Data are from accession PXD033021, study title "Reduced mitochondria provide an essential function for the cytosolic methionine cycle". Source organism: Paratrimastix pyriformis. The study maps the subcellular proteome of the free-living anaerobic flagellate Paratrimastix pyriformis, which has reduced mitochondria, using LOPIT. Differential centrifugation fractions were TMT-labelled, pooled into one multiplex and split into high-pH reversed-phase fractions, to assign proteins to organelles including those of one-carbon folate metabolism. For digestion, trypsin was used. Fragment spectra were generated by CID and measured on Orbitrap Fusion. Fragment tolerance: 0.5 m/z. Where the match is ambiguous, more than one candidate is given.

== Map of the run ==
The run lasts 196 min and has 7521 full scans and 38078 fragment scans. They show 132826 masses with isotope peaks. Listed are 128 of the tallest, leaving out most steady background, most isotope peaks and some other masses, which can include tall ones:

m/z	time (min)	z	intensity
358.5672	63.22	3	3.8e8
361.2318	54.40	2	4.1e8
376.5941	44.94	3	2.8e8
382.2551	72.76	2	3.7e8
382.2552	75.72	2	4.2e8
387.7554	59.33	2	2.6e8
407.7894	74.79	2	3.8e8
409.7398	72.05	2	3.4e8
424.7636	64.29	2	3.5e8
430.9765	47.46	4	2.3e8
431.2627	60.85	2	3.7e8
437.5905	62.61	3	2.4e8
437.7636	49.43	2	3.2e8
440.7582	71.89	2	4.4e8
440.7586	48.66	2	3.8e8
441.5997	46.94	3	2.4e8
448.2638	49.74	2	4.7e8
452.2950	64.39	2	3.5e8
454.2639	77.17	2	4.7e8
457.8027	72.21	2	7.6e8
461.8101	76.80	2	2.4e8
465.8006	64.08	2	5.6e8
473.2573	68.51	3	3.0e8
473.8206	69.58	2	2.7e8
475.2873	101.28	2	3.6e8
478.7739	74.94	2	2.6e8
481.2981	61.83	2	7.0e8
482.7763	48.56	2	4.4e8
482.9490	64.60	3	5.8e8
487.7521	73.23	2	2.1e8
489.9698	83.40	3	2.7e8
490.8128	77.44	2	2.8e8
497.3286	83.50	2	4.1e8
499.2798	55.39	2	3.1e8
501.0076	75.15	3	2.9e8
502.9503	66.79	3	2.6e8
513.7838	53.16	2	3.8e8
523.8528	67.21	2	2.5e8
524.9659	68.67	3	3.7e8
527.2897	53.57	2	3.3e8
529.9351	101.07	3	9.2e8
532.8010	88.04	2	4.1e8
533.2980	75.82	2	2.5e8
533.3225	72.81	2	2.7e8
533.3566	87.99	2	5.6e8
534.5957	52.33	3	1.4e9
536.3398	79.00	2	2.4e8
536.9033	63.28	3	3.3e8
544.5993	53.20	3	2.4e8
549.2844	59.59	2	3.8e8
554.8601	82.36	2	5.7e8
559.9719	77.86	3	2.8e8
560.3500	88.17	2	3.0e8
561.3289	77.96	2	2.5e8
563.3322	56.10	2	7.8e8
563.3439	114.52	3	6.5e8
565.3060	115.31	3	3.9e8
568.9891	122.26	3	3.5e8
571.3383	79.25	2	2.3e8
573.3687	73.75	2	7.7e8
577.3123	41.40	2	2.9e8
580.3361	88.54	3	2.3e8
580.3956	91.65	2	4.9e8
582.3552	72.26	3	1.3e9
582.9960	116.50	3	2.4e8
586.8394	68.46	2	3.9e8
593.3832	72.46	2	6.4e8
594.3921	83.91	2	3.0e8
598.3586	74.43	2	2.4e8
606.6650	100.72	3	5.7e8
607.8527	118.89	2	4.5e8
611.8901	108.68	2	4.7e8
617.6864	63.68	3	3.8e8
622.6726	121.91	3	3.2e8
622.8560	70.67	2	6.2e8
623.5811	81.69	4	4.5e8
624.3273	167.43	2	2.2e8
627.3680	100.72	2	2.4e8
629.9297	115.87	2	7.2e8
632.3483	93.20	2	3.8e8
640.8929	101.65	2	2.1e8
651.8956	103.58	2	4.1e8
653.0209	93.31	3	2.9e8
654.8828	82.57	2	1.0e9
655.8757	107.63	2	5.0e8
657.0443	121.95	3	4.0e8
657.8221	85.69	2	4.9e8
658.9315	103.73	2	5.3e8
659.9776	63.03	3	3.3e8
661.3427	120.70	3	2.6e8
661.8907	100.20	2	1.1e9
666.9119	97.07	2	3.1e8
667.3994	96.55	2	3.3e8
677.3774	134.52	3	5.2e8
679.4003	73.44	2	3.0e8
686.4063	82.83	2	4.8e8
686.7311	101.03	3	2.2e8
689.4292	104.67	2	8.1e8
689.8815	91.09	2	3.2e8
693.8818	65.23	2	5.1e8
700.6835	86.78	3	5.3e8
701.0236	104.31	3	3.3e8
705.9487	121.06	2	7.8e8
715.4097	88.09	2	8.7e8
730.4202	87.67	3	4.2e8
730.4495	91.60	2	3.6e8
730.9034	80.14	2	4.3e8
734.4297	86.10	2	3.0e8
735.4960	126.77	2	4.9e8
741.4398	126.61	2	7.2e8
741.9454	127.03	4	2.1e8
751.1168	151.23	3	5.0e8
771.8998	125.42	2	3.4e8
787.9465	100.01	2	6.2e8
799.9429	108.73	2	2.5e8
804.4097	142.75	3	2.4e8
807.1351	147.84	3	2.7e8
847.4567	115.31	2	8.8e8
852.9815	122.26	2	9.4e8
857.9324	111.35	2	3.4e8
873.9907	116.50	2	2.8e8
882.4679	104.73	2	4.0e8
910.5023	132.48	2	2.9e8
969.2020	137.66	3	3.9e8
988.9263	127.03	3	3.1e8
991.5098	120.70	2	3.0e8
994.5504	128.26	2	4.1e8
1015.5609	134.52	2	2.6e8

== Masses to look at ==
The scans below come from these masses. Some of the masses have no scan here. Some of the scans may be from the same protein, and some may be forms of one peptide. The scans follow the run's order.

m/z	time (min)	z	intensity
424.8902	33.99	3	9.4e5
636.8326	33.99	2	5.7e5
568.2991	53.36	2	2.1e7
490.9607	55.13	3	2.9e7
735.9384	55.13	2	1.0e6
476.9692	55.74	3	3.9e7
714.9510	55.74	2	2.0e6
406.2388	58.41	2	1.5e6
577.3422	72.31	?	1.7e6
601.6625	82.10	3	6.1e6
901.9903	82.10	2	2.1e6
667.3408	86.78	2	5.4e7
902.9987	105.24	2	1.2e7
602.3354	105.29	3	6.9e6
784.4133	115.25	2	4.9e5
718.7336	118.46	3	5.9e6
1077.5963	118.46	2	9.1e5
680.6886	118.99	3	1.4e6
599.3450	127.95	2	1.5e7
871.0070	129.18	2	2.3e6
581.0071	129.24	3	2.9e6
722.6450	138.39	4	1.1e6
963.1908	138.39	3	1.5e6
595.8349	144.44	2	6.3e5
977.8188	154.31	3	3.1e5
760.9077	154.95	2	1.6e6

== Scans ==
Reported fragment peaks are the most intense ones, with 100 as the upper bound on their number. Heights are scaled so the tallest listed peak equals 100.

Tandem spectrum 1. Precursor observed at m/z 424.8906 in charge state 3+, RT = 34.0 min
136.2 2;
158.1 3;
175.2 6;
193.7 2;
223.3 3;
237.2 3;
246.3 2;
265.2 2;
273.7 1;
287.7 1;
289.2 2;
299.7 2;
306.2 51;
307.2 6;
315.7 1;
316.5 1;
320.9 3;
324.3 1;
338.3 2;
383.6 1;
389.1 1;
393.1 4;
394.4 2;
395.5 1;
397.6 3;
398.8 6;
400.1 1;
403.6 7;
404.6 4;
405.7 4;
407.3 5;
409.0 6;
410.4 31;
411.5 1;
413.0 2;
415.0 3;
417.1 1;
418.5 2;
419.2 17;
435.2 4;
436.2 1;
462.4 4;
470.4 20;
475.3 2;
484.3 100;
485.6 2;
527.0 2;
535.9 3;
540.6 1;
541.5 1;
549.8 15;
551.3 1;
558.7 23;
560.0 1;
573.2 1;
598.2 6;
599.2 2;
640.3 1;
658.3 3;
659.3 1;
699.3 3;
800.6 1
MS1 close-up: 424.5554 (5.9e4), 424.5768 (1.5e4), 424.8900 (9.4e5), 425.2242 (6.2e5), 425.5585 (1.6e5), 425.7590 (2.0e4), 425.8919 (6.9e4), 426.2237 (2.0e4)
Identified fragments:
- 175.2: y(1)+
- 306.2: y(2)+
- 435.2: y(3)+
- 598.2: y(4)+
- 299.7: y(4)++
- 699.3: y(5)+
- 193.7: b(1)++
- 237.2: b(2)++
- 338.3: b(4)++
- 484.3: b(6)++
- 549.8: b(7)++
- 158.1: y(1)-NH3+
- 289.2: y(2)-NH3+
- 419.2: p-H2O+++
- 436.2: y(3)+ iso1
- 599.2: y(4)+ iso1
Putative peptide: [TMT6plex]-RSTTYEMR, 99%

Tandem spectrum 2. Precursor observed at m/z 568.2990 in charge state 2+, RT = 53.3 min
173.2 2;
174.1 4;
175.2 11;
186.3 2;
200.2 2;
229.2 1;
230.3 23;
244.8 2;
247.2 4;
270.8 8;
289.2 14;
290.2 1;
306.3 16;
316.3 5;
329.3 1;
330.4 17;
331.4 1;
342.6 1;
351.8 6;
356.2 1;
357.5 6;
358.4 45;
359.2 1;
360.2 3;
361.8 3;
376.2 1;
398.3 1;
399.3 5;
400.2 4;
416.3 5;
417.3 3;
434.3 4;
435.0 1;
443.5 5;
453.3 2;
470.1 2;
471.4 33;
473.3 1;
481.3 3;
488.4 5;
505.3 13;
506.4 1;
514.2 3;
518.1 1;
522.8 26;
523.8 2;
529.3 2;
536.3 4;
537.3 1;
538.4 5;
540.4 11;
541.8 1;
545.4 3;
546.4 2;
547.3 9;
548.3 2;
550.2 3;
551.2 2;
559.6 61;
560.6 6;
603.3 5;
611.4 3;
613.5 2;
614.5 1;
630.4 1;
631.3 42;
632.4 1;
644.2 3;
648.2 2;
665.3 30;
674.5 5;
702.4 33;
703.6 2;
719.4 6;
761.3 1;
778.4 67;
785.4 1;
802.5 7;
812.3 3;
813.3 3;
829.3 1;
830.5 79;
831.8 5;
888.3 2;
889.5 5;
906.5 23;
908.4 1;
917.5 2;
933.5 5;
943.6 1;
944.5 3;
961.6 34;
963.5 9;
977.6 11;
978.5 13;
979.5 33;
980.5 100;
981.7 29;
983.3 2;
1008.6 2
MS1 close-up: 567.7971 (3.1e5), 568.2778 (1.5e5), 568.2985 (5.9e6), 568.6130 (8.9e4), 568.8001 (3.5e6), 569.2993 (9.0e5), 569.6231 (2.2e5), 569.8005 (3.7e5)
Identified fragments:
- 175.2: y(1)+
- 306.3: y(2)+
- 434.3: y(3)+
- 505.3: y(4)+
- 665.3: y(5)+
- 778.4: y(6)+
- 358.4: b(1)+
- 471.4: b(2)+
- 631.3: b(3)+
- 702.4: b(4)+
- 830.5: b(5)+
- 961.6: b(6)+
- 289.2: y(2)-NH3+
- 416.3: y(3)-H2O+
- 488.4: y(4)-NH3+
- 648.2: y(5)-NH3+
- 453.3: b(2)-H2O+
- 944.5: b(6)-NH3+
- 330.4: a(1)+
- 443.5: a(2)+
- 603.3: a(3)+
- 802.5: a(5)+
- 933.5: a(6)+
- 559.6: p-H2O++
- 359.2: b(1)+ iso1
- 506.4: y(4)+ iso1
- 632.4: b(3)+ iso1
Putative peptide: [TMT6plex]-QLC[Carbamidomethyl]AQMR, 99%

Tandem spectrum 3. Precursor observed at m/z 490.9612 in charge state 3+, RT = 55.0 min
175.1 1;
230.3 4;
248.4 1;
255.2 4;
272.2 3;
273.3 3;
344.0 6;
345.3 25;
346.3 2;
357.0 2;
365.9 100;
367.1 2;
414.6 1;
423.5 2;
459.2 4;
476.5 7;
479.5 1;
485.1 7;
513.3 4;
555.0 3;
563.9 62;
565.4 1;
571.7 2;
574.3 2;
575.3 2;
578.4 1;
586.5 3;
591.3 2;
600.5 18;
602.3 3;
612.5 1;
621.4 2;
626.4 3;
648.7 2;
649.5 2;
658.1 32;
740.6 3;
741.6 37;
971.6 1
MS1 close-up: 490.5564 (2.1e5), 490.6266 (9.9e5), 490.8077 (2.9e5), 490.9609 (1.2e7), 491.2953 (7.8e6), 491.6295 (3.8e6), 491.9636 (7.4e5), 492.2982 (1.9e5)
Identified fragments:
- 175.1: y(1)+
- 272.2: y(2)+
- 365.9: y(4)++
- 344.0: y(7)+++
- 563.9: y(8)++
- 345.3: b(1)+
- 513.3: b(3)+
- 626.4: b(4)+
- 741.6: b(5)+
- 600.5: b(7)++
- 255.2: y(2)-NH3+
- 357.0: y(4)-H2O++
- 555.0: y(8)-H2O++
- 485.1: p-H2O+++
Putative peptide: [TMT6plex]-DPAIDTK[TMT6plex]PR, 99%

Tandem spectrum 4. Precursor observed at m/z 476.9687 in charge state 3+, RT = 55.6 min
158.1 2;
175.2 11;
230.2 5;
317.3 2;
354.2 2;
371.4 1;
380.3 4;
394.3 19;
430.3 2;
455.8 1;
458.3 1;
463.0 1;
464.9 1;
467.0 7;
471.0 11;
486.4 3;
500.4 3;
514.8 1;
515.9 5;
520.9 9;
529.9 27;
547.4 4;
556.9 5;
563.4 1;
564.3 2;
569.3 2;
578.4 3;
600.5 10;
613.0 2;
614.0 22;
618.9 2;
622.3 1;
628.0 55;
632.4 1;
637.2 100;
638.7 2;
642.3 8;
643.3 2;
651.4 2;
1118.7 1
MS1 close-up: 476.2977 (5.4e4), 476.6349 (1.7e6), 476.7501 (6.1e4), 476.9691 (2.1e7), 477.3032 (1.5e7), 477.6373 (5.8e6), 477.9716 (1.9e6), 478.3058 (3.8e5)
Identified fragments:
- 175.2: y(1)+
- 458.3: y(4)+
- 642.3: y(6)+
- 500.4: y(7)++
- 556.9: y(8)++
- 317.3: b(1)+
- 394.3: b(3)++
- 486.4: b(5)++
- 529.9: b(6)++
- 578.4: b(7)++
- 628.0: b(8)++
- 354.2: y(3)-NH3+
- 520.9: b(6)-H2O++
- 471.0: p-H2O+++
- 643.3: y(6)+ iso1
Putative peptide: [TMT6plex]-SLK[TMT6plex]PSSPVR, 99%

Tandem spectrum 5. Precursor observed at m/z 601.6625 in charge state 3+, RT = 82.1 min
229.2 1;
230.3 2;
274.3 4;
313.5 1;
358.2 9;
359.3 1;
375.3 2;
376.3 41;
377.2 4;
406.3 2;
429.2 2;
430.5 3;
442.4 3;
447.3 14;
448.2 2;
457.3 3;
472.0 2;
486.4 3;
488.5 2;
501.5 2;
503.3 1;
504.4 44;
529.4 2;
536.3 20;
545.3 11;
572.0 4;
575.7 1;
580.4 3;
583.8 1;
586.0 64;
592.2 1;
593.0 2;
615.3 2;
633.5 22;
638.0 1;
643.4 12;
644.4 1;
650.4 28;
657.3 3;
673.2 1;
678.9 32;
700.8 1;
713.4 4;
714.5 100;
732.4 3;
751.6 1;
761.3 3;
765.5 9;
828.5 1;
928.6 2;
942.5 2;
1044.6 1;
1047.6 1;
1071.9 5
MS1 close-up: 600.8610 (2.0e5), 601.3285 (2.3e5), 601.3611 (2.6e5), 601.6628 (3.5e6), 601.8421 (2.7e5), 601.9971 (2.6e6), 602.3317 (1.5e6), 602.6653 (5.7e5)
Identified fragments:
- 376.3: y(1)+
- 447.3: y(2)+
- 504.4: y(3)+
- 633.5: y(4)+
- 732.4: y(5)+
- 545.3: y(8)++
- 643.4: b(5)+
- 406.3: b(7)++
- 942.5: b(8)+
- 472.0: b(8)++
- 586.0: b(10)++
- 650.4: b(11)++
- 678.9: b(12)++
- 486.4: y(3)-H2O+
- 572.0: y(9)-H2O++
- 536.3: b(9)++ or y(8)-H2O++
- 714.5: b(6)+ or b(13)++
- 377.2: y(1)+ iso1
- 448.2: y(2)+ iso1
- 644.4: b(5)+ iso1
Putative peptide: [TMT6plex]-EAAAAAPMEVEGAK[TMT6plex], 99%

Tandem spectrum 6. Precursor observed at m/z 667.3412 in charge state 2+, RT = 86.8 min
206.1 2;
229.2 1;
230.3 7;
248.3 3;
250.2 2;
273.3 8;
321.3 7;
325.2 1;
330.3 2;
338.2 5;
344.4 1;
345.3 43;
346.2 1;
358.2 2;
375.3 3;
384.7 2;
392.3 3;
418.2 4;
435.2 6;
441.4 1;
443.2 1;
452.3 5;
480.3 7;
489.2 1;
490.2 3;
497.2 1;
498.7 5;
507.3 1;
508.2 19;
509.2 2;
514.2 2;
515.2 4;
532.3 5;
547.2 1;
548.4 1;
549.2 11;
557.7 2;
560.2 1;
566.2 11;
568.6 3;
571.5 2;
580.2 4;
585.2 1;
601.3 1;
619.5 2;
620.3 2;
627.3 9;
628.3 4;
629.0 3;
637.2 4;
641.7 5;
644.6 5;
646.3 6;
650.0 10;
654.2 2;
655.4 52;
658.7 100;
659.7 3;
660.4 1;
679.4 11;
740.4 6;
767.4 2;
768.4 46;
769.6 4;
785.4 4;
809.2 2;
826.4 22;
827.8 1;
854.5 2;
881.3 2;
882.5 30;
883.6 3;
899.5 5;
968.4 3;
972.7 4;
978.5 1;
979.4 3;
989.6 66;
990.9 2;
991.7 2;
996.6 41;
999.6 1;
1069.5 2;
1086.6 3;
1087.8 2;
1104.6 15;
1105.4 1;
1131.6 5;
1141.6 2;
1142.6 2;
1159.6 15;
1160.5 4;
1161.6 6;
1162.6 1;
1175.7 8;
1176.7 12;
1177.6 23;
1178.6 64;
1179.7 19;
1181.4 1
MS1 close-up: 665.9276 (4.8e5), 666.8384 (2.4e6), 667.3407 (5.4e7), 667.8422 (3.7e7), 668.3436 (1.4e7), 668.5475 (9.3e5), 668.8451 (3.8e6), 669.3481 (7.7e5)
Identified fragments:
- 338.2: y(2)+
- 452.3: y(3)+
- 566.2: y(4)+
- 679.4: y(5)+
- 826.4: y(6)+
- 989.6: y(7)+
- 345.3: b(1)+
- 508.2: b(2)+
- 655.4: b(3)+
- 768.4: b(4)+
- 882.5: b(5)+
- 996.6: b(6)+
- 1159.6: b(7)+
- 435.2: y(3)-NH3+
- 549.2: y(4)-NH3+
- 490.2: b(2)-H2O+
- 979.4: b(6)-NH3+
- 1142.6: b(7)-NH3+
- 480.3: a(2)+
- 627.3: a(3)+
- 740.4: a(4)+
- 658.7: p-H2O++
- 509.2: b(2)+ iso1
- 883.6: b(5)+ iso1
- 1160.5: b(7)+ iso1
Putative peptide: [TMT6plex]-DYFINNYR, 99%

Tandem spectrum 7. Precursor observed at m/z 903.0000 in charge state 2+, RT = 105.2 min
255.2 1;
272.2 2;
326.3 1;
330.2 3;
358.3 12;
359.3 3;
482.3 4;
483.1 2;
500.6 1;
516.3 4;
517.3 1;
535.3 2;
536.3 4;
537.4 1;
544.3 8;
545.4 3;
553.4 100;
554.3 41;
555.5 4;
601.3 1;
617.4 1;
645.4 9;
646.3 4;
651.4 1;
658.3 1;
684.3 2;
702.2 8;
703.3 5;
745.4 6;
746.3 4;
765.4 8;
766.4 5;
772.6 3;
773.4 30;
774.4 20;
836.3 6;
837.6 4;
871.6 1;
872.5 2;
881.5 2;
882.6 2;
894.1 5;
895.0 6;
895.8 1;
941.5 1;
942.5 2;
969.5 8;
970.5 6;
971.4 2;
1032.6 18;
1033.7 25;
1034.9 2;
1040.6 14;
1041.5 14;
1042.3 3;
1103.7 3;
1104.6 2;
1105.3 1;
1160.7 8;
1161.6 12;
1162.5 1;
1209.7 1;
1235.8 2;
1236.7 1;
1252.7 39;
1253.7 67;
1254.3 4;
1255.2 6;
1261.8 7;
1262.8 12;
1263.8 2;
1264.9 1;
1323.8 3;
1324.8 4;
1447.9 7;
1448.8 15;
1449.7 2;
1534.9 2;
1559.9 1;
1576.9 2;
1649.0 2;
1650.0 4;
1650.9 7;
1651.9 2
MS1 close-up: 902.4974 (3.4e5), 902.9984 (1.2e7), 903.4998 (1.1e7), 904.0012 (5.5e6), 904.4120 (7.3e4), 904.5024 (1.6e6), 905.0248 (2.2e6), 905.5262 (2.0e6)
Identified fragments:
- 272.2: y(2)+
- 482.3: y(4)+
- 553.4: y(5)+
- 765.4: y(7)+
- 836.3: y(8)+
- 1032.6: y(10)+
- 1103.7: y(11)+
- 1160.7: y(12)+
- 1261.8: y(13)+
- 1447.9: y(14)+
- 358.3: b(1)+
- 544.3: b(2)+
- 645.4: b(3)+
- 702.2: b(4)+
- 773.4: b(5)+
- 969.5: b(7)+
- 1040.6: b(8)+
- 1252.7: b(10)+
- 1323.8: b(11)+
- 536.3: y(5)-NH3+
- 684.3: b(4)-H2O+
- 330.2: a(1)+
- 516.3: a(2)+
- 617.4: a(3)+
- 745.4: a(5)+
- 894.1: p-H2O++
- 359.3: b(1)+ iso1
- 537.4: y(5)-NH3+ iso1
- 545.4: b(2)+ iso1
- 554.3: y(5)+ iso1
- 646.3: b(3)+ iso1
- 766.4: y(7)+ iso1
- 970.5: b(7)+ iso1
- 1104.6: y(11)+ iso1
Putative peptide: [TMT6plex]-QWTGAPVAPDAPLPR, 99%

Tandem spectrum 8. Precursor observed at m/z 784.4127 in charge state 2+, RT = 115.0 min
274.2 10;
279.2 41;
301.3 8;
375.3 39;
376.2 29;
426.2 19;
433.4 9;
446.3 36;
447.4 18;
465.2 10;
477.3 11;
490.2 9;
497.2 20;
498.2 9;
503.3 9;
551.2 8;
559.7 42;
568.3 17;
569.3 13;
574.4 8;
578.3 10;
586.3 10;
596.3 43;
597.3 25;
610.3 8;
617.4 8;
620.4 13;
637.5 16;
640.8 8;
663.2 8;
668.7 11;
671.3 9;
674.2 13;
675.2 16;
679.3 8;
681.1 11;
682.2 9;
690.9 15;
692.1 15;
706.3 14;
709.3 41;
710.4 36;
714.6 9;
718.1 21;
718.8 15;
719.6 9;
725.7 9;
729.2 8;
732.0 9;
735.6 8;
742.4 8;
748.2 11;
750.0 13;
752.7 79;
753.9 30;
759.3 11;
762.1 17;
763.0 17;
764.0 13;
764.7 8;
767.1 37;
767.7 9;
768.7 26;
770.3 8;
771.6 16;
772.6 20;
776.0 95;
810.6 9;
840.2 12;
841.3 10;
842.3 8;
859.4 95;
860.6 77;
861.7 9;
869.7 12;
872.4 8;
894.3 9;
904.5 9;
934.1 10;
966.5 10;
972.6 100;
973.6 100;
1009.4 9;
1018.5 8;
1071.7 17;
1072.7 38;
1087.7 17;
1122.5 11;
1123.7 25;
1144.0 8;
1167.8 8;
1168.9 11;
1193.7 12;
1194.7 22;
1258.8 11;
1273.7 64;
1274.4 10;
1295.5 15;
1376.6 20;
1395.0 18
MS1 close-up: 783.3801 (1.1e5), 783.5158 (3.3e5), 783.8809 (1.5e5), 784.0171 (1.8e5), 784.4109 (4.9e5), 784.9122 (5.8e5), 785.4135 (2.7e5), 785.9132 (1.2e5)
Identified fragments:
- 274.2: y(2)+
- 375.3: y(3)+
- 446.3: y(4)+
- 674.2: y(6)+
- 859.4: y(8)+
- 972.6: y(9)+
- 1071.7: y(10)+
- 426.2: b(3)+
- 497.2: b(4)+
- 596.3: b(5)+
- 709.3: b(6)+
- 1009.4: b(9)+
- 1122.5: b(10)+
- 1193.7: b(11)+
- 578.3: b(5)-H2O+
- 1376.6: b(13)-NH3+
- 568.3: a(5)+
- 498.2: b(4)+ iso1
Putative peptide: FYDAVLANDLATVR, 99%

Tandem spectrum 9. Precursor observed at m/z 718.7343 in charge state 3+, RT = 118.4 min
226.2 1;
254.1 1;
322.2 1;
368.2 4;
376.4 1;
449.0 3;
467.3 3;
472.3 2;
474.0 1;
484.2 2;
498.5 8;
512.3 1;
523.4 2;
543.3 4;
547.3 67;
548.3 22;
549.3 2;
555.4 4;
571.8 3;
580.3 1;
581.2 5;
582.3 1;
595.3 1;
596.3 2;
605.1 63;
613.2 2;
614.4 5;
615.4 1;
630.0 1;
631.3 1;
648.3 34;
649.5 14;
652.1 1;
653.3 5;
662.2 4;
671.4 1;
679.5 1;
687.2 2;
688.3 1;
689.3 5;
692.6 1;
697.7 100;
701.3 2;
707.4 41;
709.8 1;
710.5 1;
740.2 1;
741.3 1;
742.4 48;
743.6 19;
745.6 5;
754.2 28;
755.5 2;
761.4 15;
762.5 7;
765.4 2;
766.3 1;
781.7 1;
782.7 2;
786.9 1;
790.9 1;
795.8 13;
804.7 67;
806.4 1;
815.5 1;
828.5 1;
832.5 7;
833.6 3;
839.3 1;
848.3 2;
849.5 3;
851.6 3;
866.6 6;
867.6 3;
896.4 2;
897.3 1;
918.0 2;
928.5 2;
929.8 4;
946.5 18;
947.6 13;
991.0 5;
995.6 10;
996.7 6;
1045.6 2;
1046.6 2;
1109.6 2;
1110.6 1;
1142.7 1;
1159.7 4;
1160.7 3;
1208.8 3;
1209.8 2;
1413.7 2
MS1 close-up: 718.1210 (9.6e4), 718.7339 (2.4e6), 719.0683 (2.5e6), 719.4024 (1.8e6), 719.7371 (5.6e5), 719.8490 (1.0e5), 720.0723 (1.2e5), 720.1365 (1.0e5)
Identified fragments:
- 547.3: y(4)+
- 648.3: y(5)+
- 761.4: y(6)+
- 832.5: y(7)+
- 946.5: y(8)+
- 1159.7: y(10)+
- 707.4: y(13)++
- 543.3: b(3)+
- 614.4: b(4)+
- 742.4: b(5)+
- 896.4: b(7)+
- 995.6: b(8)+
- 498.5: b(8)++
- 1109.6: b(9)+
- 555.4: b(9)++
- 605.1: b(10)++
- 697.7: b(12)++
- 754.2: b(13)++
- 804.7: b(14)++
- 548.3: y(4)+ iso1
- 615.4: b(4)+ iso1
- 649.5: y(5)+ iso1
- 743.6: b(5)+ iso1
- 762.5: y(6)+ iso1
- 833.6: y(7)+ iso1
- 897.3: b(7)+ iso1
- 947.6: y(8)+ iso1
- 996.7: b(8)+ iso1
- 1110.6: b(9)+ iso1
- 1160.7: y(10)+ iso1
Putative peptide: [TMT6plex]-ELAAQPGVNVNALTPQFR, 99%

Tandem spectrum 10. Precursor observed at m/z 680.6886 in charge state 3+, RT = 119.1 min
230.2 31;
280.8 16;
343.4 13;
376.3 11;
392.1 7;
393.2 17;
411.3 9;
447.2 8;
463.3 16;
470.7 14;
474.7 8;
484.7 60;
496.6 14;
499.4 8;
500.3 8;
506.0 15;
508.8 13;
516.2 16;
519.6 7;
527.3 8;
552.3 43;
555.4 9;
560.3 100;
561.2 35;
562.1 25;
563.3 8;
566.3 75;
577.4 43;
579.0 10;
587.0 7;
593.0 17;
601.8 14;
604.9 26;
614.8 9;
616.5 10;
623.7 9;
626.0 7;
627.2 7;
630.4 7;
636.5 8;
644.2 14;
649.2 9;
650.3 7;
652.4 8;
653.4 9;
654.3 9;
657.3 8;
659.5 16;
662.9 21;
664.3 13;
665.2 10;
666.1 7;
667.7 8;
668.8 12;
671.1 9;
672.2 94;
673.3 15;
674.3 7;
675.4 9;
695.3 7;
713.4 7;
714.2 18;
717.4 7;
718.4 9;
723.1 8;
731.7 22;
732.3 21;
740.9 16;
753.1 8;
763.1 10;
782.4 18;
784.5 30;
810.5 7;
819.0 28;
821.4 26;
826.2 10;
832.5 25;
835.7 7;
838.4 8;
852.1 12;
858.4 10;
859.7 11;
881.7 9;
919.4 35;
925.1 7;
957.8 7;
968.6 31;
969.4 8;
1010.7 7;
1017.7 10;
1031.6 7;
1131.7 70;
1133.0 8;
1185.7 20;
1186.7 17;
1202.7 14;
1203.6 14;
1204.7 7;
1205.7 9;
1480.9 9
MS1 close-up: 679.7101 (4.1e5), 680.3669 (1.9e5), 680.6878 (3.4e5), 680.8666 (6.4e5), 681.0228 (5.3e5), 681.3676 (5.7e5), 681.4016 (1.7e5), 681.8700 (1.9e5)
Identified fragments:
- 376.3: y(1)+
- 463.3: y(2)+
- 560.3: y(3)+
- 280.8: y(3)++
- 675.4: y(4)+
- 838.4: y(5)+
- 604.9: y(8)++
- 832.5: b(5)+
- 919.4: b(6)+
- 508.8: b(7)++
- 1202.7: b(8)+
- 601.8: b(8)++
- 740.9: b(10)++
- 657.3: y(4)-H2O+
- 821.4: y(5)-NH3+
- 552.3: y(7)-H2O++
- 593.0: b(8)-H2O++
- 577.4: a(3)+
- 718.4: b(4)+ or y(10)++
Putative peptide: [TMT6plex]-DM[Oxidation]ILNSPWYDPSK[TMT6plex], 99%

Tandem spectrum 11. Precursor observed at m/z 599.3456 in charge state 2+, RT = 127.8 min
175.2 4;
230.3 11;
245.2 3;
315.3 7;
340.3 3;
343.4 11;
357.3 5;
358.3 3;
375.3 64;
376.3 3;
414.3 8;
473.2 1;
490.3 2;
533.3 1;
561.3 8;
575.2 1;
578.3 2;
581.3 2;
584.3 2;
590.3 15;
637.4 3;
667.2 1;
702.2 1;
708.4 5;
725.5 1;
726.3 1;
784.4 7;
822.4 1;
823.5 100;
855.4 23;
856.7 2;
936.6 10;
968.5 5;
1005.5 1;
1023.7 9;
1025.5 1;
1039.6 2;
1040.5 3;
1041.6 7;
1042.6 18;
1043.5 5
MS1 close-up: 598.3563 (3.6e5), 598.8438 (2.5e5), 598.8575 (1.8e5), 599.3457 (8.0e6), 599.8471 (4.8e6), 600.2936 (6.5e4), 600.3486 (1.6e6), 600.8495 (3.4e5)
Identified fragments:
- 175.2: y(1)+
- 375.3: y(3)+
- 637.4: y(5)+
- 784.4: y(6)+
- 855.4: y(7)+
- 343.4: b(1)+
- 414.3: b(2)+
- 561.3: b(3)+
- 708.4: b(4)+
- 823.5: b(5)+
- 936.6: b(6)+
- 1023.7: b(7)+
- 245.2: y(2)-NH3+
- 357.3: y(3)-H2O+
- 315.3: a(1)+
- 590.3: p-H2O++
- 376.3: y(3)+ iso1
Putative peptide: [TMT6plex]-IAFFDLSR, 99%

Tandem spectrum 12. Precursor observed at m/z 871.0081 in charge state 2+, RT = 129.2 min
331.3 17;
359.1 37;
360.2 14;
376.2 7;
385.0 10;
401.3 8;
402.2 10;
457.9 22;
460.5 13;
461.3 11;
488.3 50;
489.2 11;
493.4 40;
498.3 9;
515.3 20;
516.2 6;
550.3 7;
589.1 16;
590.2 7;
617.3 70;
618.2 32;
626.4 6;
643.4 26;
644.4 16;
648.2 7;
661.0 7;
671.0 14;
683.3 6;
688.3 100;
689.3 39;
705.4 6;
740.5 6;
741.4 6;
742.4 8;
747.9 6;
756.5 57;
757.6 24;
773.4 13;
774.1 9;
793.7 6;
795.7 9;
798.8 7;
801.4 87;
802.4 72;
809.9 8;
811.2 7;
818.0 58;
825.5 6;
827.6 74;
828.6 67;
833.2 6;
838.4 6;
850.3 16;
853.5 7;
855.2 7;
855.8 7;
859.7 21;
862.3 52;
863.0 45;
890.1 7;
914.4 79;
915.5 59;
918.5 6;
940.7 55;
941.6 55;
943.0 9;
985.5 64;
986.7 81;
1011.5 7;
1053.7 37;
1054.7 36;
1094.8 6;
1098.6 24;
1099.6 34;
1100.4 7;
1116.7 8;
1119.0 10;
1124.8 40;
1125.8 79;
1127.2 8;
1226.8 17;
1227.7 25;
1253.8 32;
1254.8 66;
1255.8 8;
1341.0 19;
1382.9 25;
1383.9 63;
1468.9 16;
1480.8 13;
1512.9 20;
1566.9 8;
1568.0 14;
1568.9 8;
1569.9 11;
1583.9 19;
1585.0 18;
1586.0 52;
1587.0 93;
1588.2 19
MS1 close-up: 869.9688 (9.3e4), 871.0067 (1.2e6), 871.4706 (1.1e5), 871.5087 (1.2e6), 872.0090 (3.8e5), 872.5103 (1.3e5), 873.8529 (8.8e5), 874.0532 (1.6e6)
Identified fragments:
- 402.2: y(3)+
- 515.3: y(4)+
- 643.4: y(5)+
- 756.5: y(6)+
- 827.6: y(7)+
- 940.7: y(8)+
- 1053.7: y(9)+
- 1124.8: y(10)+
- 1253.8: y(11)+
- 1382.9: y(12)+
- 359.1: b(1)+
- 488.3: b(2)+
- 617.3: b(3)+
- 688.3: b(4)+
- 801.4: b(5)+
- 914.4: b(6)+
- 985.5: b(7)+
- 1098.6: b(8)+
- 1226.8: b(9)+
- 1566.9: b(12)+
- 498.3: y(4)-NH3+
- 626.4: y(5)-NH3+
- 331.3: a(1)+
- 773.4: a(5)+
- 862.3: p-H2O++
- 489.2: b(2)+ iso1
- 516.2: y(4)+ iso1
- 618.2: b(3)+ iso1
- 689.3: b(4)+ iso1
- 757.6: y(6)+ iso1
- 915.5: b(6)+ iso1
Putative peptide: [TMT6plex]-EEEALLALQLQVR, 99%

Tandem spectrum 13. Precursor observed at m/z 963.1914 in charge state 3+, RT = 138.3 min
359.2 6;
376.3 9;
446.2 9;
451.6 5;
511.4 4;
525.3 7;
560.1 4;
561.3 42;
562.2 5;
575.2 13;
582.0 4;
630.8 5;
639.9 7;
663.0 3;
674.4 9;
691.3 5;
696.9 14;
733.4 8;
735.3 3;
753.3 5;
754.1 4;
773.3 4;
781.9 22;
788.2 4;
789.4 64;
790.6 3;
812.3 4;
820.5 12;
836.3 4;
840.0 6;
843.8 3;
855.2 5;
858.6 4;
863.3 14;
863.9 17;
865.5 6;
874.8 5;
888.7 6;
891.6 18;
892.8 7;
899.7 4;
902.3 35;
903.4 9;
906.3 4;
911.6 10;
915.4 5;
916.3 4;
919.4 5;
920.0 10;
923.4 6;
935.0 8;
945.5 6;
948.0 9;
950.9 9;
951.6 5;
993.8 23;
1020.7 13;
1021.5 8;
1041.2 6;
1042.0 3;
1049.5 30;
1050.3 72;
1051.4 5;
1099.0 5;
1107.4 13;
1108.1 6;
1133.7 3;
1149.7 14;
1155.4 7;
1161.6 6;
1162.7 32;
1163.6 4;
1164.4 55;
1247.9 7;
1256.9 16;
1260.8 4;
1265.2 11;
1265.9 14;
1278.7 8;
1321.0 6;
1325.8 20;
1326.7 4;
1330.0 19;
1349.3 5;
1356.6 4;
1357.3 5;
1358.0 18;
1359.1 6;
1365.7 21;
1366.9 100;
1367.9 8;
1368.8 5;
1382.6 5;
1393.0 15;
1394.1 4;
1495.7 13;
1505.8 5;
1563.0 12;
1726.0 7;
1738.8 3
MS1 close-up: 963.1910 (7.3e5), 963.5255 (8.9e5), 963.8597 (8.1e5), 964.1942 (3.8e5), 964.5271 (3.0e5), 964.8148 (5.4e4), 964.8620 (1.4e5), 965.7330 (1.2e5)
Identified fragments:
- 376.3: y(1)+
- 733.4: y(2)+
- 820.5: y(3)+
- 891.6: y(4)+
- 1020.7: y(5)+
- 1149.7: y(6)+
- 1278.7: y(7)+
- 639.9: y(7)++
- 1393.0: y(8)+
- 696.9: y(8)++
- 1505.8: y(9)+
- 1563.0: y(10)+
- 781.9: y(10)++
- 1726.0: y(11)+
- 863.9: y(11)++
- 920.0: y(12)++
- 993.8: y(13)++
- 1050.3: y(14)++
- 1107.4: y(15)++
- 1164.4: y(16)++
- 1265.2: y(18)++
- 359.2: b(1)+
- 446.2: b(2)+
- 561.3: b(3)+
- 674.4: b(4)+
- 789.4: b(5)+
- 902.3: b(6)+
- 1049.5: b(7)+
- 1162.7: b(8)+
- 1325.8: b(9)+
- 1382.6: b(10)+
- 1495.7: b(11)+
- 1738.8: b(13)+
- 935.0: b(14)++
- 1256.9: b(18)++
- 1260.8: y(7)-H2O+
- 562.2: b(3)+ iso1
- 903.4: b(6)+ iso1
- 1021.5: y(5)+ iso1
- 1163.6: b(8)+ iso1
- 1326.7: b(9)+ iso1
- 1394.1: y(8)+ iso1
Putative peptide: [TMT6plex]-ESDIDLFLYGLNEEEASK[TMT6plex]K[TMT6plex], 99%

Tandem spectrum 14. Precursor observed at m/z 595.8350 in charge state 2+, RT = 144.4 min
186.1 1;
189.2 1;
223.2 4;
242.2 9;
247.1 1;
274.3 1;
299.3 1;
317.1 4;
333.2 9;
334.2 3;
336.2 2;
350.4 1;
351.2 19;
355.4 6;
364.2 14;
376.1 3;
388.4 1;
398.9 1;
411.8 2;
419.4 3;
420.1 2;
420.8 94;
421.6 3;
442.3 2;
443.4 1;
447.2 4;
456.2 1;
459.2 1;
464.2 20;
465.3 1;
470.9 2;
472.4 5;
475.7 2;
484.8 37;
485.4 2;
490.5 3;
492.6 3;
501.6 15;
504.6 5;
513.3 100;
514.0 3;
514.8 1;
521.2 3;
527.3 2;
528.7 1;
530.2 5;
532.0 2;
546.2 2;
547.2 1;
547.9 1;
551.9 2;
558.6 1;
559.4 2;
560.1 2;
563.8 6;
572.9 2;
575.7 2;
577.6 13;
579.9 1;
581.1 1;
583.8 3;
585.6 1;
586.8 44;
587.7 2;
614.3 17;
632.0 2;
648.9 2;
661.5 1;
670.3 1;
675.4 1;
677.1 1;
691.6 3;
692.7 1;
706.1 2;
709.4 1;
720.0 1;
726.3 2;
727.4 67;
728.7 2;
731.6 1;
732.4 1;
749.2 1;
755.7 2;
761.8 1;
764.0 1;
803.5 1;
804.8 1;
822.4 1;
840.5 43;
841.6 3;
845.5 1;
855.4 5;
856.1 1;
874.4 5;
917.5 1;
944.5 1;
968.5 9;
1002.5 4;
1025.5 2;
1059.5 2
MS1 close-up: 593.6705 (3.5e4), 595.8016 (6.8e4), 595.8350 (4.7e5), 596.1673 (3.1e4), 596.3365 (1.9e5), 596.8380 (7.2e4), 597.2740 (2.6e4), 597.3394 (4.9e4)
Identified fragments:
- 223.2: y(2)+
- 351.2: y(3)+
- 464.2: y(4)+
- 874.4: y(8)+
- 317.1: b(1)+
- 614.3: b(4)+
- 727.4: b(5)+
- 840.5: b(6)+
- 968.5: b(7)+
- 333.2: y(3)-H2O+
- 447.2: y(4)-NH3+
- 586.8: p-H2O++
- 465.3: y(4)+ iso1
- 841.6: b(6)+ iso1
Putative peptide: [TMT6plex]-SPAEILQGF, 99%

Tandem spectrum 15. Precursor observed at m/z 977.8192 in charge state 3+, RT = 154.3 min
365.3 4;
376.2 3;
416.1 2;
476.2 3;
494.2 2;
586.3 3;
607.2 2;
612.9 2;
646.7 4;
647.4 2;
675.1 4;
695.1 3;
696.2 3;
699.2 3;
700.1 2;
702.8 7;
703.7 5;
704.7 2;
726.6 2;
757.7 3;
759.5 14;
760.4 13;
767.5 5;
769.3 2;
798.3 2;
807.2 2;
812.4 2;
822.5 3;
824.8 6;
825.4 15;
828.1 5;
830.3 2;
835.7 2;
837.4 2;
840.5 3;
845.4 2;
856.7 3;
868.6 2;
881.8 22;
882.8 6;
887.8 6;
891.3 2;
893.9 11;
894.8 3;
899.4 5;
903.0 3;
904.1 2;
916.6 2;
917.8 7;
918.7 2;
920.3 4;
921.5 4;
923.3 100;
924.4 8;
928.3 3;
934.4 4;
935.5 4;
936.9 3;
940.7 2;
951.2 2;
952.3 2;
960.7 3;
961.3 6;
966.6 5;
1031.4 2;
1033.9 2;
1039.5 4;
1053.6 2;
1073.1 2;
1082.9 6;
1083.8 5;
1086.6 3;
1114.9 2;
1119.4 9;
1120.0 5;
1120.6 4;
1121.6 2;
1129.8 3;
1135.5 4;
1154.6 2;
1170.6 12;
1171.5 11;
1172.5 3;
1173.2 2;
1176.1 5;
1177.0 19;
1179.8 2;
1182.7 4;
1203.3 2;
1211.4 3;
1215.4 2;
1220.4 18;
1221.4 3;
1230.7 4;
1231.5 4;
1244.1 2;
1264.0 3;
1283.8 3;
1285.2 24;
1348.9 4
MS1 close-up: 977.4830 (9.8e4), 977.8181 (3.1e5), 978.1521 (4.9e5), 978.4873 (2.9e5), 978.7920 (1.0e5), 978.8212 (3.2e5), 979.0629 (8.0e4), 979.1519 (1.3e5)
Identified fragments:
- 365.3: y(3)+
- 494.2: y(4)+
- 837.4: y(8)+
- 1170.6: y(11)+
- 1283.8: y(12)+
- 1031.4: b(7)+
- 759.5: b(11)++
- 881.8: b(13)++
- 1119.4: b(18)++
- 893.9: y(16)-H2O++ or y(16)-NH3++
- 1171.5: y(11)+ iso1
Putative peptide: [TMT6plex]-ENSDLNEPYLLMLPVHAANSEQAF, 90%

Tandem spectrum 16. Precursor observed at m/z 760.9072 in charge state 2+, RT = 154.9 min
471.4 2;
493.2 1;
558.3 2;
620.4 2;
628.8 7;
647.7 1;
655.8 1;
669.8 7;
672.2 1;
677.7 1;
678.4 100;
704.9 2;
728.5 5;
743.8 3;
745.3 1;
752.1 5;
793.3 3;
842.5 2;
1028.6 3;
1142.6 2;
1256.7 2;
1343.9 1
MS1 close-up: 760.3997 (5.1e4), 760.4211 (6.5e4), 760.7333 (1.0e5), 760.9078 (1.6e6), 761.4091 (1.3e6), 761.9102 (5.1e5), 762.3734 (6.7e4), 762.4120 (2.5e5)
Identified fragments:
- 493.2: y(4)+
- 793.3: y(6)+
- 471.4: b(2)+
- 728.5: b(5)+
- 842.5: b(6)+
- 1028.6: b(7)+
- 1142.6: b(8)+
- 1256.7: b(9)+
- 752.1: p-H2O++
Putative peptide: [TMT6plex]-QLSGLNWNNVF, 90%

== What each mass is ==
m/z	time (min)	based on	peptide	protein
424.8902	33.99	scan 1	[TMT6plex]-RSTTYEMR	Ankyrin repeat protein (A0ABQ8U654)
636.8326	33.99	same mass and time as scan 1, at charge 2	[TMT6plex]-RSTTYEMR	Ankyrin repeat protein (A0ABQ8U654)
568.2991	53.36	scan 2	[TMT6plex]-QLC[Carbamidomethyl]AQMR	Ankyrin repeat protein (A0ABQ8U654)
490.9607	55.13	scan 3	[TMT6plex]-DPAIDTK[TMT6plex]PR	Ankyrin repeat protein (A0ABQ8U654)
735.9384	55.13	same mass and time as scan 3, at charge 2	[TMT6plex]-DPAIDTK[TMT6plex]PR	Ankyrin repeat protein (A0ABQ8U654)
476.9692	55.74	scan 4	[TMT6plex]-SLK[TMT6plex]PSSPVR	Ankyrin repeat protein (A0ABQ8U654)
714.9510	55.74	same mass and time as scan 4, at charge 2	[TMT6plex]-SLK[TMT6plex]PSSPVR	Ankyrin repeat protein (A0ABQ8U654)
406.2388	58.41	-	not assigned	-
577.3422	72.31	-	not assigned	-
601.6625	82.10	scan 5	[TMT6plex]-EAAAAAPMEVEGAK[TMT6plex]	Ankyrin repeat protein (A0ABQ8U654)
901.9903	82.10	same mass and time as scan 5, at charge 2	[TMT6plex]-EAAAAAPMEVEGAK[TMT6plex]	Ankyrin repeat protein (A0ABQ8U654)
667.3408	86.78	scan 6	[TMT6plex]-DYFINNYR	Ankyrin repeat protein (A0ABQ8U654)
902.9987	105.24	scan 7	[TMT6plex]-QWTGAPVAPDAPLPR	Ankyrin repeat protein (A0ABQ8U654)
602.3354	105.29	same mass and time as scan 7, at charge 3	[TMT6plex]-QWTGAPVAPDAPLPR	Ankyrin repeat protein (A0ABQ8U654)
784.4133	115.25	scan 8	FYDAVLANDLATVR	Ankyrin repeat protein (A0ABQ8U654)
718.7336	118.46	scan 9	[TMT6plex]-ELAAQPGVNVNALTPQFR	Ankyrin repeat protein (A0ABQ8U654)
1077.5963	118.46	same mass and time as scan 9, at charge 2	[TMT6plex]-ELAAQPGVNVNALTPQFR	Ankyrin repeat protein (A0ABQ8U654)
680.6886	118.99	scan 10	[TMT6plex]-DM[Oxidation]ILNSPWYDPSK[TMT6plex]	Ankyrin repeat protein (A0ABQ8U654)
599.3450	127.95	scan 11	[TMT6plex]-IAFFDLSR	Ankyrin repeat protein (A0ABQ8U654)
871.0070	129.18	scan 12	[TMT6plex]-EEEALLALQLQVR	Ankyrin repeat protein (A0ABQ8U654)
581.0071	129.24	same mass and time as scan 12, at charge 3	[TMT6plex]-EEEALLALQLQVR	Ankyrin repeat protein (A0ABQ8U654)
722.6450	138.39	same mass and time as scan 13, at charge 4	[TMT6plex]-ESDIDLFLYGLNEEEASK[TMT6plex]K[TMT6plex]	Ankyrin repeat protein (A0ABQ8U654)
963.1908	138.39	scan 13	[TMT6plex]-ESDIDLFLYGLNEEEASK[TMT6plex]K[TMT6plex]	Ankyrin repeat protein (A0ABQ8U654)
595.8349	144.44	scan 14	[TMT6plex]-SPAEILQGF	Ankyrin repeat protein (A0ABQ8U654)
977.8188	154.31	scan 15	[TMT6plex]-ENSDLNEPYLLMLPVHAANSEQAF	Ankyrin repeat protein (A0ABQ8U654)
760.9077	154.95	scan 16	[TMT6plex]-QLSGLNWNNVF	Ankyrin repeat protein (A0ABQ8U654)

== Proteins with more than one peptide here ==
- Scans 1, 2, 3, 4, 5, 6, 7, 8, 9, 10, 11, 12, 13, 14, 15 and 16: 16 peptides of Ankyrin repeat protein (PAPYR_10338, A0ABQ8U654). These scans cover residues 41-64, 110-120, 144-170, 215-223, 259-266, 391-403, 574-587, 873-879, 981-998, 1010-1018, 1042-1064, 1167-1179, 1224-1232 and 1239-1252 of its 2194 residues.